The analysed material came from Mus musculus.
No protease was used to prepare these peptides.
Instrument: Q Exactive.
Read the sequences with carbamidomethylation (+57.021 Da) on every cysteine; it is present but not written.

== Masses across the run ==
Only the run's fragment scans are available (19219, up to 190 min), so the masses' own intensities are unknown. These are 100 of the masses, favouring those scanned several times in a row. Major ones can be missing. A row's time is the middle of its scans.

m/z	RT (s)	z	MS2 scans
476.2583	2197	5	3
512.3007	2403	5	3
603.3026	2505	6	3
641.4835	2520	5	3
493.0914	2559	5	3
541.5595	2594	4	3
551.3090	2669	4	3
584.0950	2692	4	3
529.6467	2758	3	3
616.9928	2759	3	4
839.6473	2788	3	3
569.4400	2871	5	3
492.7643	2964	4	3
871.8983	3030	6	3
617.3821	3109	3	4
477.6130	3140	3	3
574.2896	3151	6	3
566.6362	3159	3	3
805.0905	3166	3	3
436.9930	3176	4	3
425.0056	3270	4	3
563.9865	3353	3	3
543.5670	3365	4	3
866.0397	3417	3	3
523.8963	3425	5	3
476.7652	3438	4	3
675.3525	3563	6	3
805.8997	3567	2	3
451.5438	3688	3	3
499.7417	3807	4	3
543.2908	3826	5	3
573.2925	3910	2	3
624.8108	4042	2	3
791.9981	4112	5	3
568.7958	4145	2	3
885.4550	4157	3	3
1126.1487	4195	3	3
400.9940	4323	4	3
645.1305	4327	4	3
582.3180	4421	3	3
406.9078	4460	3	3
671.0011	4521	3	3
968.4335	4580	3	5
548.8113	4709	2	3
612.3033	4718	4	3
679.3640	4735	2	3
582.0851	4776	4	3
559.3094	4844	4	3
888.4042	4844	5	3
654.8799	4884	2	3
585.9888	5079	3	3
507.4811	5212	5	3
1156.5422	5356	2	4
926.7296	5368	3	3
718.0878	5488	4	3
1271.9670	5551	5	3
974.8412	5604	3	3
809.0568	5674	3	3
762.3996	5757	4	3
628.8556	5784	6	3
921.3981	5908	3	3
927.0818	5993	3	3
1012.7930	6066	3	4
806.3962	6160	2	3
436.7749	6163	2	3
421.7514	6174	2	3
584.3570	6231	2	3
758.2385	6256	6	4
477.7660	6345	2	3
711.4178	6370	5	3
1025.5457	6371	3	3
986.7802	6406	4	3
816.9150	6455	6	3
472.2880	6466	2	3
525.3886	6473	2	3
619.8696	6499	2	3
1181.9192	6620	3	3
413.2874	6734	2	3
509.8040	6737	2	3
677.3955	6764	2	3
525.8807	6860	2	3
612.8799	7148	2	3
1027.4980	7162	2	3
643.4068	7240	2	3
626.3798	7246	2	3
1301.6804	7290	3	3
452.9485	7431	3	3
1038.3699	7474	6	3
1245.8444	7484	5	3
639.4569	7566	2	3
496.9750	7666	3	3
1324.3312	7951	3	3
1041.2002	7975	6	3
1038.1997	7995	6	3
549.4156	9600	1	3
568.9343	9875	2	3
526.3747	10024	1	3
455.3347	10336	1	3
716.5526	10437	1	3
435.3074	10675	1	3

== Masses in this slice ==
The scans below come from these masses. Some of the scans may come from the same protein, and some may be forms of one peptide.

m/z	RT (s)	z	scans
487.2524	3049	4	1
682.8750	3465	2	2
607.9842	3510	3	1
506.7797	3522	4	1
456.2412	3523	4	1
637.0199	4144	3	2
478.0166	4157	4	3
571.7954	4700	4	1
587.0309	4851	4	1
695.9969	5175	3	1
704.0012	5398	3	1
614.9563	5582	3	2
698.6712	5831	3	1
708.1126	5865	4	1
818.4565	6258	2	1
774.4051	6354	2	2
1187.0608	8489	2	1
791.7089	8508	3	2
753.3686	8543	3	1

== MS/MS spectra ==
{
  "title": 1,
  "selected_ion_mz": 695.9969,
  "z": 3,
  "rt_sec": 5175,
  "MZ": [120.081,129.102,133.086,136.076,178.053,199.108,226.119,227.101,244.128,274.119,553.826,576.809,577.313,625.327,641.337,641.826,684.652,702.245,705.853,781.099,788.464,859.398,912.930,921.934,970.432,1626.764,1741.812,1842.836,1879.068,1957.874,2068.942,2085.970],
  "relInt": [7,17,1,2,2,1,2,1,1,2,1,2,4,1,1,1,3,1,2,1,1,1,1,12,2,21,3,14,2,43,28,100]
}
First choice: KDTDSEEEIREAFRVFD
Match probability: 0.99
Source protein: Calmodulin-1 (Calm1, P0DP26) (or a close relative)
Ions assigned:
120.081,imm F
226.119,b2-H2O
227.101,b2-NH3
244.128,b2
274.119,b5(2+)
576.809,y9(2+)
641.337,y10(2+)
705.853,y11(2+)
912.930,y15-H2O(2+)
921.934,y15(2+)
970.432,y16-H2O(2+)
1626.764,y13
1741.812,y14
1842.836,y15
1957.874,y16
2085.970,parent

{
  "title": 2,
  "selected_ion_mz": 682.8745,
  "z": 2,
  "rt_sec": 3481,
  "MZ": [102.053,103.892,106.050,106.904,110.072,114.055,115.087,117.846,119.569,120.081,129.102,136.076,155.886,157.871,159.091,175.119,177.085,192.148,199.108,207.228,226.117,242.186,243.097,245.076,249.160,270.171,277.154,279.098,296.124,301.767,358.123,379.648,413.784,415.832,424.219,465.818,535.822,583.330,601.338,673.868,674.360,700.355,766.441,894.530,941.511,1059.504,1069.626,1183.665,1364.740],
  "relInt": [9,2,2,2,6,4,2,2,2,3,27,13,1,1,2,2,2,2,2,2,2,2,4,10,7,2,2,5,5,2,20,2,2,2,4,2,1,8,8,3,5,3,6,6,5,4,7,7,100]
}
First choice: (ac)-AEDIKTKIKNY
Match probability: 0.99
Source protein: Cytochrome c oxidase subunit 6B1 (Cox6b1, P56391)
Ions assigned:
102.053,imm E
114.055,b1
136.076,imm Y
243.097,b2
279.098,y2-NH3
296.124,y2
358.123,b3
424.219,y3
583.330,b10-H2O(2+)
673.868,parent-H2O(2+)
674.360,parent-NH3(2+)
700.355,b6
766.441,y6
894.530,y7
1069.626,b9
1183.665,b10
1364.740,parent

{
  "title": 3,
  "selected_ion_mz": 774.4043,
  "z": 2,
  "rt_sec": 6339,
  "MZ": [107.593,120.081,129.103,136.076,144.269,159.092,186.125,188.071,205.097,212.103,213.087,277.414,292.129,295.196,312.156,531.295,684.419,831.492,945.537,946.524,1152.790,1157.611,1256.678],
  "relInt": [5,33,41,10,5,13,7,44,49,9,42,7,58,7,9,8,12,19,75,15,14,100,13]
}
First choice: VMRLALFNPDVSW
Match probability: 0.99
Source protein: Cytochrome c oxidase subunit NDUFA4 (Ndufa4, Q62425)
Ions assigned:
120.081,imm F
159.092,imm W
205.097,y1
212.103,NP internal
213.087,PD internal
292.129,y2
312.156,PDV internal
684.419,b6
831.492,b7
945.537,b8
1157.611,b10
1256.678,b11

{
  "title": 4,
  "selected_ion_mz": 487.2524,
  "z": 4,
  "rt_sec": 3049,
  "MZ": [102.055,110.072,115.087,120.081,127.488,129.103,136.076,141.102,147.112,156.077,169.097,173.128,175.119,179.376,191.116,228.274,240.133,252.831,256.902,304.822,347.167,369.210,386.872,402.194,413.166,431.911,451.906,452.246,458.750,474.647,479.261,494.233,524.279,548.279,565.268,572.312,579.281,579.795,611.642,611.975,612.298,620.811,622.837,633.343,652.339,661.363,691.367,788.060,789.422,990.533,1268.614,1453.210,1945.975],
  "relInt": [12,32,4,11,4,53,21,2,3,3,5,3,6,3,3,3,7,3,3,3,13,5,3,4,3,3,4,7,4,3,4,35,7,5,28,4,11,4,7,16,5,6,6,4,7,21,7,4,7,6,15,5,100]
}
First choice: LYRIDQPKETHAFGRD
Match probability: 0.99
Source protein: Ester hydrolase C11orf54 homolog (Q91V76)
Ions assigned:
102.055,imm E
110.072,imm H
120.081,imm F
136.076,imm Y
347.167,y3
402.194,y7(2+)
494.233,y4
548.279,YRID internal
565.268,y5
572.312,b9(2+)
579.281,y10(2+)
611.642,y15(3+)
622.837,b10(2+)
661.363,b5
691.367,b11(2+)
789.422,b6
1268.614,y11-NH3
1945.975,parent

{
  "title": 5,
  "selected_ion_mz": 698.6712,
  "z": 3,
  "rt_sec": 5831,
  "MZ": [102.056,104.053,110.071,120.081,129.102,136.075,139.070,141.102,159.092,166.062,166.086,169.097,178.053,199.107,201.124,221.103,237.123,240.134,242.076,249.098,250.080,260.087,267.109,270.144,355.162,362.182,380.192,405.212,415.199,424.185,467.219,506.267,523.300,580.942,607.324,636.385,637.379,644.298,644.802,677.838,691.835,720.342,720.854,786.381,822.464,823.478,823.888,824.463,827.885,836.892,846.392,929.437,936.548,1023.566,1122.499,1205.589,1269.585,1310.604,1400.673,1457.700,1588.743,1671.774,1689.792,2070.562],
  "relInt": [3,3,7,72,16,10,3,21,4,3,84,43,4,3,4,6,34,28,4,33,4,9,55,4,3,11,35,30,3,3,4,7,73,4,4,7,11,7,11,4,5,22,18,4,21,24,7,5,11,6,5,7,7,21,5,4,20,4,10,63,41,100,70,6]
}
First choice: EHLSTEDFTRALGMTPAAF
Match probability: 0.99
Source protein: Villin-1 (Vil1, Q62468)
Ions assigned:
102.056,a1
104.053,imm M
110.071,imm H
120.081,imm F
141.102,PA-CO internal
166.086,y1
169.097,PA internal
199.107,TP internal
201.124,LS internal
237.123,y2
240.134,PAA internal
249.098,b2-H2O
267.109,b2
270.144,TPA internal
362.182,b3-H2O
380.192,b3
405.212,y4
467.219,b4
506.267,y5
644.298,b11(2+)
691.835,b12-H2O(2+)
720.342,b13-H2O(2+)
836.892,b15-NH3(2+)
929.437,b17(2+)
1269.585,b11-H2O
1400.673,b12
1457.700,b13
1588.743,b14
1671.774,b15-H2O
1689.792,b15
Likely co-fragmented peptide: DGSLSLWLPPGPR, 2+, precursor 697.87. Ions: b3 260.087, y5 523.300, y6 636.385, y7 822.464

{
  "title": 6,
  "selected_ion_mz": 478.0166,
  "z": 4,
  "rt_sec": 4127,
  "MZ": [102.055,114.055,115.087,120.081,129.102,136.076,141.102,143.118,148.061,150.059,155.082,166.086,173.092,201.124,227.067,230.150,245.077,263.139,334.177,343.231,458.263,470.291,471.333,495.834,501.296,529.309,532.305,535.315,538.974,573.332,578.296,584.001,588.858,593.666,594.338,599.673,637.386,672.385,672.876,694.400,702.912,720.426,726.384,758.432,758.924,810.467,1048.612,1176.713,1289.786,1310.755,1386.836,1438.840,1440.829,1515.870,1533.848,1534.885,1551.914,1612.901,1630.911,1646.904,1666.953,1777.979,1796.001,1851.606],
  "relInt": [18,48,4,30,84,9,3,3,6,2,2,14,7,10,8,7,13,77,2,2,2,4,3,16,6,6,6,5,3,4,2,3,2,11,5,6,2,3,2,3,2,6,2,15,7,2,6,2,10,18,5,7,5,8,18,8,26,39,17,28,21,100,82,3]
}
Relative to scan 2, the neutral mass is about 544.30 Da heavier. Recurring here: that scan's b1. Moved by the same mass: scan 2's y6 to 1310.755 (y11 here), y7 to 1438.840 (y12 here).
First choice: (ac)-AEDIKTKIKNYKTAPF
Match probability: 0.99
Source protein: Cytochrome c oxidase subunit 6B1 (Cox6b1, P56391)
Ions assigned:
102.055,imm E
114.055,b1
120.081,imm F
136.076,imm Y
155.082,TA-H2O internal
166.086,y1
173.092,TA internal
227.067,ED-H2O internal
230.150,KT internal
245.077,ED internal
263.139,y2
334.177,y3
343.231,IKT internal
458.263,DIKT internal
471.333,IKTK internal
532.305,y9-H2O(2+)
535.315,b9(2+)
726.384,y6
1310.755,y11
1438.840,y12
1534.885,y13-NH3
1551.914,y13
1646.904,b14
1666.953,y14
1777.979,y15-H2O
1796.001,y15

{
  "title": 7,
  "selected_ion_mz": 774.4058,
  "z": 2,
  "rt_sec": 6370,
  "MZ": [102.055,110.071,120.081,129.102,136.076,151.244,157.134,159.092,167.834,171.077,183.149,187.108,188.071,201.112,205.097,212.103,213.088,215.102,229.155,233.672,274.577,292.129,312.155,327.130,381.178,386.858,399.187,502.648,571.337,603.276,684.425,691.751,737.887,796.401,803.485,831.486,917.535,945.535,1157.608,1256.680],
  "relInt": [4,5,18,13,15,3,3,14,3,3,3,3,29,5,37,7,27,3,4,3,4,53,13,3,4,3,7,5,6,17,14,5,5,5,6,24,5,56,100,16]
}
Same precursor as scan 3. The peaks in common include scan 3's b6, b7, b8, b10, b11, y1 and y2.
First choice: VMRLALFNPDVSW
Match probability: 0.99
Source protein: Cytochrome c oxidase subunit NDUFA4 (Ndufa4, Q62425)
Ions assigned:
120.081,imm F
159.092,imm W
187.108,VS internal
205.097,y1
212.103,NP internal
213.088,PD internal
215.102,DV internal
292.129,y2
312.155,PDV internal
327.130,NPD internal
399.187,PDVS internal
571.337,b5
603.276,y5
684.425,b6
831.486,b7
917.535,a8
945.535,b8
1157.608,b10
1256.680,b11

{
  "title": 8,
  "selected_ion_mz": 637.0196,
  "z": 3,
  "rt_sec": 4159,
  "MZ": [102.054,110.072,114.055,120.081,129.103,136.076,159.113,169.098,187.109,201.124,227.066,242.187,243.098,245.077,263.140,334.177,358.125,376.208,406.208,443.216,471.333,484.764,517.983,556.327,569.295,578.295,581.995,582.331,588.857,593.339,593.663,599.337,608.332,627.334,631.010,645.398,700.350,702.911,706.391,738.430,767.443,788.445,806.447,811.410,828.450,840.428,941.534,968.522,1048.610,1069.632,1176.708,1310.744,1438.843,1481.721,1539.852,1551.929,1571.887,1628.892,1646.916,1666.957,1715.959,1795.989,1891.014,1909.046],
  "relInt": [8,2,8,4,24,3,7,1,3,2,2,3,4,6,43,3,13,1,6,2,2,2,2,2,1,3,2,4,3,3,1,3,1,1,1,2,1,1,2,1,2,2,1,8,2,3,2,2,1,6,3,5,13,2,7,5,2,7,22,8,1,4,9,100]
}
Same neutral mass as scan 6, at another charge. Shared peaks include scan 6's b14, y2, y3, y11, y12, y13, y14 and y15.
First choice: (ac)-AEDIKTKIKNYKTAPF
Match probability: 0.99
Source protein: Cytochrome c oxidase subunit 6B1 (Cox6b1, P56391)
Ions assigned:
102.054,imm E
114.055,b1
120.081,imm F
136.076,imm Y
169.098,AP internal
227.066,ED-H2O internal
242.187,IK internal
243.098,b2
245.077,ED internal
263.140,y2
334.177,y3
358.125,b3
406.208,KNY internal
471.333,IKTK internal
484.764,y8(2+)
517.983,y13(3+)
556.327,y14(3+)
599.337,y15(3+)
700.350,b6
788.445,b13(2+)
828.450,b7
840.428,y7
941.534,b8
968.522,y8
1069.632,b9
1310.744,y11
1438.843,y12
1551.929,y13
1628.892,b14-H2O
1646.916,b14
1666.957,y14
1795.989,y15
1909.046,parent

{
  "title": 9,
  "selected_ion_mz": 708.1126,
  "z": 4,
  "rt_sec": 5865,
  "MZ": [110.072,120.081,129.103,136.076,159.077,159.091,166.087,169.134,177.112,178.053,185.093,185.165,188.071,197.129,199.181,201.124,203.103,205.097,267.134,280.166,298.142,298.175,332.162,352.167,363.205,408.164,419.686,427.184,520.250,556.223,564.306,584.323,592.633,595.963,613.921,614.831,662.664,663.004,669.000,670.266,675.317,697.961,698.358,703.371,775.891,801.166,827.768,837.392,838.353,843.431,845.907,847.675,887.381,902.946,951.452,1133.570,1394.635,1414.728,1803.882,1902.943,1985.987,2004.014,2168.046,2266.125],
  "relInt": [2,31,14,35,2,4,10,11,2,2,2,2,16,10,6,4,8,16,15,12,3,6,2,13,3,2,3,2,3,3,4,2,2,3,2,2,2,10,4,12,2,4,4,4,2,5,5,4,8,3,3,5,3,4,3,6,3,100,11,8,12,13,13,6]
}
First choice: KRNEDEDSPNKLYTLVTYVPVTTF
Match probability: 0.90
Source protein: Large ribosomal subunit protein eL31 (Rpl31, P62900)
Ions assigned:
120.081,imm F
136.076,imm Y
166.087,y1
267.134,y2
280.166,PVT-H2O internal
298.175,PVT internal
564.306,y5
837.392,b14-NH3(2+)
845.907,b14(2+)
887.381,b7
1133.570,b19(2+)
1803.882,b15
1902.943,b16
1985.987,b17-H2O
2004.014,b17
2266.125,b19

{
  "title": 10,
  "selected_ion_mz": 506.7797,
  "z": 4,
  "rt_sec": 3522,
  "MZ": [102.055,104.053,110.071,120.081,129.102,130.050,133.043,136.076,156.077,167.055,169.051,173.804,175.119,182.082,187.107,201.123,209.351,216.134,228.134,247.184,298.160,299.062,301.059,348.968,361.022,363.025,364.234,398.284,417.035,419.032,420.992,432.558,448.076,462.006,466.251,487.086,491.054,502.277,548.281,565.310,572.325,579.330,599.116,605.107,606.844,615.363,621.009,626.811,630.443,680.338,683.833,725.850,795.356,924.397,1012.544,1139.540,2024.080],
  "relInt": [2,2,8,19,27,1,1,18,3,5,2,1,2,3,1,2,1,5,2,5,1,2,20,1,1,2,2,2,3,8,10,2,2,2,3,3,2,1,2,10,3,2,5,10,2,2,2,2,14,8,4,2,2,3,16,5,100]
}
First choice: IRKLFNLSKEDDVRQY
Match probability: 0.99
Source protein: Small ribosomal subunit protein eS6 (Rps6, P62754)
Ions assigned:
102.055,imm E
120.081,imm F
136.076,imm Y
182.082,y1
247.184,b4-H2O(2+)
398.284,b3
502.277,parent-H2O(4+)
548.281,y4-NH3
565.310,y4
572.325,b14(3+)
615.363,b10(2+)
626.811,y10(2+)
680.338,y5
683.833,y11(2+)
795.356,y6
924.397,y7
1012.544,parent(2+)
1139.540,y9
2024.080,parent

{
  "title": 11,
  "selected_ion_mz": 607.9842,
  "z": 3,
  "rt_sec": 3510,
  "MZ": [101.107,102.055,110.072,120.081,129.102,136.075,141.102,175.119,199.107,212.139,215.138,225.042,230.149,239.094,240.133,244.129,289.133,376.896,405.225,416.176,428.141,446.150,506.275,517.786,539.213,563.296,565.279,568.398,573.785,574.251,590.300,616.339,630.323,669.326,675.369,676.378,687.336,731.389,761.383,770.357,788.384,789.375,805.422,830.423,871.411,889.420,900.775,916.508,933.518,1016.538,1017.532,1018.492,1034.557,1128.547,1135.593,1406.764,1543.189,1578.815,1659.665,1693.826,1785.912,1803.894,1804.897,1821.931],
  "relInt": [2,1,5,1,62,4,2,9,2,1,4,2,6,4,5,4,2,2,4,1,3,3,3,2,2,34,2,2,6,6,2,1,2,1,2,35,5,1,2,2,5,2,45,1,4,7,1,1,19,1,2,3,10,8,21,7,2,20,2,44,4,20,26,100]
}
First choice: KDGDGTITTKELGTVMR
Match probability: 0.99
Source protein: Calmodulin-1 (Calm1, P0DP26)
Ions assigned:
101.107,a1
102.055,imm E
175.119,y1
212.139,TK-H2O internal
215.138,TI internal
230.149,TK internal
244.129,b2
289.133,y2-NH3
405.225,y3
416.176,b4
506.275,y4
517.786,y9(2+)
563.296,y5
565.279,b11-NH3(2+)
573.785,b11(2+)
574.251,b6
616.339,y11-NH3(2+)
630.323,b12(2+)
669.326,b7-H2O
675.369,y12(2+)
676.378,y6
687.336,b7
770.357,b8-H2O
788.384,b8
805.422,y7
871.411,b9-H2O
889.420,b9
933.518,y8
1016.538,y9-H2O
1017.532,b10
1034.557,y9
1128.547,b11-H2O
1135.593,y10
1406.764,y13
1578.815,y15
1693.826,y16
1821.931,parent

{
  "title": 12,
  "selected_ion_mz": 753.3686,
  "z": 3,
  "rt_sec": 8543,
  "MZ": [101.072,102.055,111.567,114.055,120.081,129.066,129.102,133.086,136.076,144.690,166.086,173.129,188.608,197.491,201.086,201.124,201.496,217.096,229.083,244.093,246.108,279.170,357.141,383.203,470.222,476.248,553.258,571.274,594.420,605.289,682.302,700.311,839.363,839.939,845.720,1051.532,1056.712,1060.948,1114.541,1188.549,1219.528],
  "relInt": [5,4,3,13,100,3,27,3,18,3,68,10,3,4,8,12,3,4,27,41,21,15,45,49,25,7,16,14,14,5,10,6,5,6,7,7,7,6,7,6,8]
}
First choice: (ac)-ADQLTEEQIAEFKEAFSLF
Match probability: 0.90
Source protein: Calmodulin-1 (Calm1, P0DP26) (or a close relative)
Ions assigned:
101.072,imm Q
102.055,imm E
114.055,b1
120.081,imm F
166.086,y1
173.129,SL-CO internal
201.086,a2
201.124,SL internal
229.083,b2
244.093,DQ internal
279.170,y2
357.141,b3
470.222,b4
476.248,AEFK internal
553.258,b5-H2O
571.274,b5
682.302,b6-H2O
700.311,b6

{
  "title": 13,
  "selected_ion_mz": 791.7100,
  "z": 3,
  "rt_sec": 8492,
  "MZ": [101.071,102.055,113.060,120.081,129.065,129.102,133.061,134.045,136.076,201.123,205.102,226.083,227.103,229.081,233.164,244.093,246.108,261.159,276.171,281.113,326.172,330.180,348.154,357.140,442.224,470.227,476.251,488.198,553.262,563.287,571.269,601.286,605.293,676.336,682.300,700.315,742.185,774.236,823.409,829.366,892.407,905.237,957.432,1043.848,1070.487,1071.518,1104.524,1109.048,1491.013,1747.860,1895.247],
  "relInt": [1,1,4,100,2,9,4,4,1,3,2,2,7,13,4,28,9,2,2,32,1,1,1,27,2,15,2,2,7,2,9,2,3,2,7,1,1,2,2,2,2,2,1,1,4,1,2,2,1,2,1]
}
Relative to scan 12, the neutral mass is about 115.02 Da heavier. Recurring here: scan 12's b2, b3, b4, b5 and b6. Moved by the same mass: that scan's y1 to 281.113 (y2 here).
First choice: (ac)-ADQLTEEQIAEFKEAFSLFD
Match probability: 0.99
Source protein: Calmodulin-1 (Calm1, P0DP26) (or a close relative)
Ions assigned:
101.071,imm Q
102.055,imm E
120.081,imm F
134.045,y1
201.123,SL internal
229.081,b2
233.164,LF-CO internal
244.093,DQ internal
261.159,LF internal
276.171,FK internal
281.113,y2
348.154,AEF internal
357.140,b3
470.227,b4
476.251,AEFK internal
488.198,TEEQ internal
553.262,b5-H2O
571.269,b5
682.300,b6-H2O
700.315,b6
829.366,b7
957.432,b8
1070.487,b9

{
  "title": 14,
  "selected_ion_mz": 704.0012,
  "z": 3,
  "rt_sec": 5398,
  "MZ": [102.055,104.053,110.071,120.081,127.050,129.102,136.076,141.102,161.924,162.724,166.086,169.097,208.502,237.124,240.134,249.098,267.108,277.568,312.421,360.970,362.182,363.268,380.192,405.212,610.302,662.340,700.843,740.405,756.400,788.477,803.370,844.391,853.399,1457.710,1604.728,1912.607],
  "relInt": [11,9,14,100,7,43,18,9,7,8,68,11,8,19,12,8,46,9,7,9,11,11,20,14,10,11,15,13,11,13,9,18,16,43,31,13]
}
Compared with scan 5, this peptide measures about 15.99 Da heavier. Shared peaks include scan 5's b2, b3, b13, y1, y2 and y4. Shifted by that mass: that scan's b14 to 1604.728.
First choice: EHLSTEDFTRALGM(ox)TPAAF
Match probability: 0.90
Source protein: Villin-1 (Vil1, Q62468)
Ions assigned:
102.055,a1
104.053,imm M
110.071,imm H
120.081,imm F
141.102,PA-CO internal
166.086,y1
169.097,PA internal
237.124,y2
240.134,PAA internal
249.098,b2-H2O
267.108,b2
362.182,b3-H2O
380.192,b3
405.212,y4
700.843,b12(2+)
844.391,b15-H2O(2+)
853.399,b15(2+)
1457.710,b13
1604.728,b14

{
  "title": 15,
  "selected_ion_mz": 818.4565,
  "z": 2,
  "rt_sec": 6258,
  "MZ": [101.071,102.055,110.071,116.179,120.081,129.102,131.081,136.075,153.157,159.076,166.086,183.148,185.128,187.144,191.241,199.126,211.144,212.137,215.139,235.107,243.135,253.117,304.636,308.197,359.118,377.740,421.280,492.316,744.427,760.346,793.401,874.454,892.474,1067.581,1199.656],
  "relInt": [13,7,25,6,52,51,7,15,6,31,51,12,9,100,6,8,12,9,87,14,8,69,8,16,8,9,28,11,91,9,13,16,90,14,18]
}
First choice: TLESFSKVPPLIASF
Match probability: 0.90
Source protein: Glutathione S-transferase omega-1 (Gsto1, O09131)
Ions assigned:
102.055,imm E
120.081,imm F
131.081,AS-CO internal
159.076,AS internal
166.086,y1
183.148,PL-CO internal
185.128,IA internal
187.144,a2
211.144,PL internal
215.139,b2
235.107,y2-H2O
243.135,LE internal
253.117,y2
308.197,PPL internal
421.280,PPLI internal
492.316,PPLIA internal
744.427,y7
793.401,b7
874.454,b8-H2O
892.474,b8
1199.656,b11

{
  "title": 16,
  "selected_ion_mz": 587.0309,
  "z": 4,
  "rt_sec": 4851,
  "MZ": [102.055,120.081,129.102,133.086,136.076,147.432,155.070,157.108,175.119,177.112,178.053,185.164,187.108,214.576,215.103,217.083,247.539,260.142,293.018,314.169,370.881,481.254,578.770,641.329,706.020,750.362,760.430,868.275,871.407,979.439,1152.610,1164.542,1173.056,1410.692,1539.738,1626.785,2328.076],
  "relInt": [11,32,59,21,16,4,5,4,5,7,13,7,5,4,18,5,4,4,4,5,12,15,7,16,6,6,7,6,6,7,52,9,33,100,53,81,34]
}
First choice: KMKDTDSEEEIREAFRVFD
Match probability: 0.90
Source protein: Calmodulin-1 (Calm1, P0DP26) (or a close relative)
Ions assigned:
102.055,imm E
120.081,imm F
217.083,DT internal
260.142,b2
641.329,y10(2+)
871.407,y14(2+)
979.439,y16(2+)
1152.610,y9
1173.056,parent(2+)
1410.692,y11
1539.738,y12
1626.785,y13

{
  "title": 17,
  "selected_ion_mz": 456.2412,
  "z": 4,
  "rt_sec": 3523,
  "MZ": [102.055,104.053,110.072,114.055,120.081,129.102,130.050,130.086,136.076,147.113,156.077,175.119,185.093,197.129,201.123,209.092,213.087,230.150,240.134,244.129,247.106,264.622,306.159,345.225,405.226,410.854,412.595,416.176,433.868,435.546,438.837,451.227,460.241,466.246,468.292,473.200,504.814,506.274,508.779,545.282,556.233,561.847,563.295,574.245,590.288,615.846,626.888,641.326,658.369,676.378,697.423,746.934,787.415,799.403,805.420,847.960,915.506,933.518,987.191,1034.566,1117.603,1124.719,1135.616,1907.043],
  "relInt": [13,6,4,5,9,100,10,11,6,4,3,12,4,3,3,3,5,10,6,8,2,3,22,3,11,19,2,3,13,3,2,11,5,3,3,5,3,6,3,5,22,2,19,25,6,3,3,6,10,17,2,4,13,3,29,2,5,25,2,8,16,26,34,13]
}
Same neutral mass as scan 11, at another charge and at about the same time. Shared peaks include scan 11's y3, y4, y5, y6, y7, y8, y9 and y10.
First choice: KDGDGTITTKELGTVMR
Match probability: 0.99
Source protein: Calmodulin-1 (Calm1, P0DP26)
Ions assigned:
102.055,imm E
104.053,imm M
114.055,b2-NH3(2+)
175.119,y1
201.123,TV internal
230.150,TK internal
244.129,b2
306.159,y2
405.226,y3
416.176,b4
460.241,TTKE internal
473.200,b5
506.274,y4
508.779,y9-H2O(2+)
545.282,y5-H2O
556.233,b6-H2O
563.295,y5
574.245,b6
615.846,y11-H2O(2+)
658.369,y6-H2O
676.378,y6
787.415,y7-H2O
805.420,y7
915.506,y8-H2O
933.518,y8
1034.566,y9
1117.603,y10-H2O
1135.616,y10

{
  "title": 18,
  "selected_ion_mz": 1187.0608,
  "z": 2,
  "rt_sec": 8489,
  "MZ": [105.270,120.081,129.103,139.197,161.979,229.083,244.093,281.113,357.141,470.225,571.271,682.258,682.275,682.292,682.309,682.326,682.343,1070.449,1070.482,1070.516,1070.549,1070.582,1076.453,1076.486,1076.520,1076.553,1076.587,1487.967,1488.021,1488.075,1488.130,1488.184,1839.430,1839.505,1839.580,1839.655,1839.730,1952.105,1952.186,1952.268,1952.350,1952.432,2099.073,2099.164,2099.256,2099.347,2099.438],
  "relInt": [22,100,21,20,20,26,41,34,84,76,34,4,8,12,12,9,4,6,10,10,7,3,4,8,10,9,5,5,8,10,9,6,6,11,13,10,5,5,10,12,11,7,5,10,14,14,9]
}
Same neutral mass as scan 13, in a different charge state and at about the same time. The peaks in common include scan 13's b2, b3, b4, b5 and y2.
First choice: (ac)-ADQLTEEQIAEFKEAFSLFD
Match probability: 0.90
Source protein: Calmodulin-1 (Calm1, P0DP26) (or a close relative)
Ions assigned:
120.081,imm F
229.083,b2
244.093,DQ internal
281.113,y2
357.141,b3
470.225,b4
571.271,b5
682.309,b6-H2O

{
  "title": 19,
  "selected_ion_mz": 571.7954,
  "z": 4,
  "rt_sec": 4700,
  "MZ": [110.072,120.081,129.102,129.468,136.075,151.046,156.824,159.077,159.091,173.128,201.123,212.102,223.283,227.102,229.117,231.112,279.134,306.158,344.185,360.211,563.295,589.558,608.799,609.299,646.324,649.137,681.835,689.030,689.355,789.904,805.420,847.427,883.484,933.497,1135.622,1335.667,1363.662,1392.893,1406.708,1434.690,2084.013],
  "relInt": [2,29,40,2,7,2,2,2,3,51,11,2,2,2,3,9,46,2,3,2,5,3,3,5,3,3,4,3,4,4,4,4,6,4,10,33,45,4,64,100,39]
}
Compared with scan 17, this peptide measures about 462.22 Da heavier. The peaks in common include that scan's y2, y5, y7 and y10.
First choice: SLFDKDGDGTITTKELGTVMR
Match probability: 0.90
Source protein: Calmodulin-1 (Calm1, P0DP26)
Ions assigned:
120.081,imm F
173.128,a2
201.123,b2
306.158,y2
563.295,y5
646.324,y18(3+)
789.904,y15(2+)
805.420,y7
847.427,y16(2+)
1135.622,y10
2084.013,y19

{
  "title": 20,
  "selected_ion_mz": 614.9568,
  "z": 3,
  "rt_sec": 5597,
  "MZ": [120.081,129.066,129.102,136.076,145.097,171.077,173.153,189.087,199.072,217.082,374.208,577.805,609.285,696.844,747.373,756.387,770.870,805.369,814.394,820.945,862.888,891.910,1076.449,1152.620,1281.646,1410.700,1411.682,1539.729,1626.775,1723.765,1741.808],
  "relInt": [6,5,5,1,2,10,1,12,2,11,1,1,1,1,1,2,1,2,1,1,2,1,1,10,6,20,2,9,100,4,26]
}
Against scan 16, the neutral mass is about 502.25 Da lighter. Shared peaks include that scan's y9, y11, y12 and y13.
First choice: TDSEEEIREAFRVFD
Match probability: 0.90
Source protein: Calmodulin-1 (Calm1, P0DP26) (or a close relative)
Ions assigned:
120.081,imm F
189.087,a2
199.072,b2-H2O
217.082,b2
609.285,parent-NH3(3+)
696.844,y11-H2O(2+)
805.369,y13-NH3(2+)
862.888,y14-NH3(2+)
1152.620,y9
1281.646,y10
1410.700,y11
1539.729,y12
1626.775,y13
1723.765,y14-H2O
1741.808,y14

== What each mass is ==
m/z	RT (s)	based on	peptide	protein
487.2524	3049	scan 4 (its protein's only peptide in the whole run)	LYRIDQPKETHAFGRD	Ester hydrolase C11orf54 homolog (Q91V76) (rests on one peptide)
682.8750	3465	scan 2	(ac)-AEDIKTKIKNY	Cox6b1
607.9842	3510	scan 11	KDGDGTITTKELGTVMR	Calm1
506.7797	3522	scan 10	IRKLFNLSKEDDVRQY	Rps6
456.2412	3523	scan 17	KDGDGTITTKELGTVMR	Calm1
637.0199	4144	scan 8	(ac)-AEDIKTKIKNYKTAPF	Cox6b1
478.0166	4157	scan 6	(ac)-AEDIKTKIKNYKTAPF	Cox6b1
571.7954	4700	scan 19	SLFDKDGDGTITTKELGTVMR	Calm1
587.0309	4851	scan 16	KMKDTDSEEEIREAFRVFD	Calm1 (or a close relative)
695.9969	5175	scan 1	KDTDSEEEIREAFRVFD	Calm1 (or a close relative)
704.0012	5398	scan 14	EHLSTEDFTRALGM(ox)TPAAF	Vil1
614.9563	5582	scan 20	TDSEEEIREAFRVFD	Calm1 (or a close relative)
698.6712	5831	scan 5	EHLSTEDFTRALGMTPAAF	Vil1
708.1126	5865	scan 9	KRNEDEDSPNKLYTLVTYVPVTTF	Rpl31
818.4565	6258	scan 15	TLESFSKVPPLIASF	Gsto1
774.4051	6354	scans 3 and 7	VMRLALFNPDVSW	Ndufa4
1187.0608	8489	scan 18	(ac)-ADQLTEEQIAEFKEAFSLFD	Calm1 (or a close relative)
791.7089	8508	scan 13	(ac)-ADQLTEEQIAEFKEAFSLFD	Calm1 (or a close relative)
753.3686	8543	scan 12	(ac)-ADQLTEEQIAEFKEAFSLF	Calm1 (or a close relative)

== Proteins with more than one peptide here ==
- Scans 1, 11, 12, 13, 16, 17, 18, 19 and 20: 7 peptides of Calmodulin-1 (Calm1, P0DP26). These scans cover residues 2-38 and 76-94 of its 149 residues. 5 of the peptides could also come from a close relative.
- Scans 2, 6 and 8: 2 peptides of Cytochrome c oxidase subunit 6B1 (Cox6b1, P56391). These scans cover residues 2-17 of its 86 residues.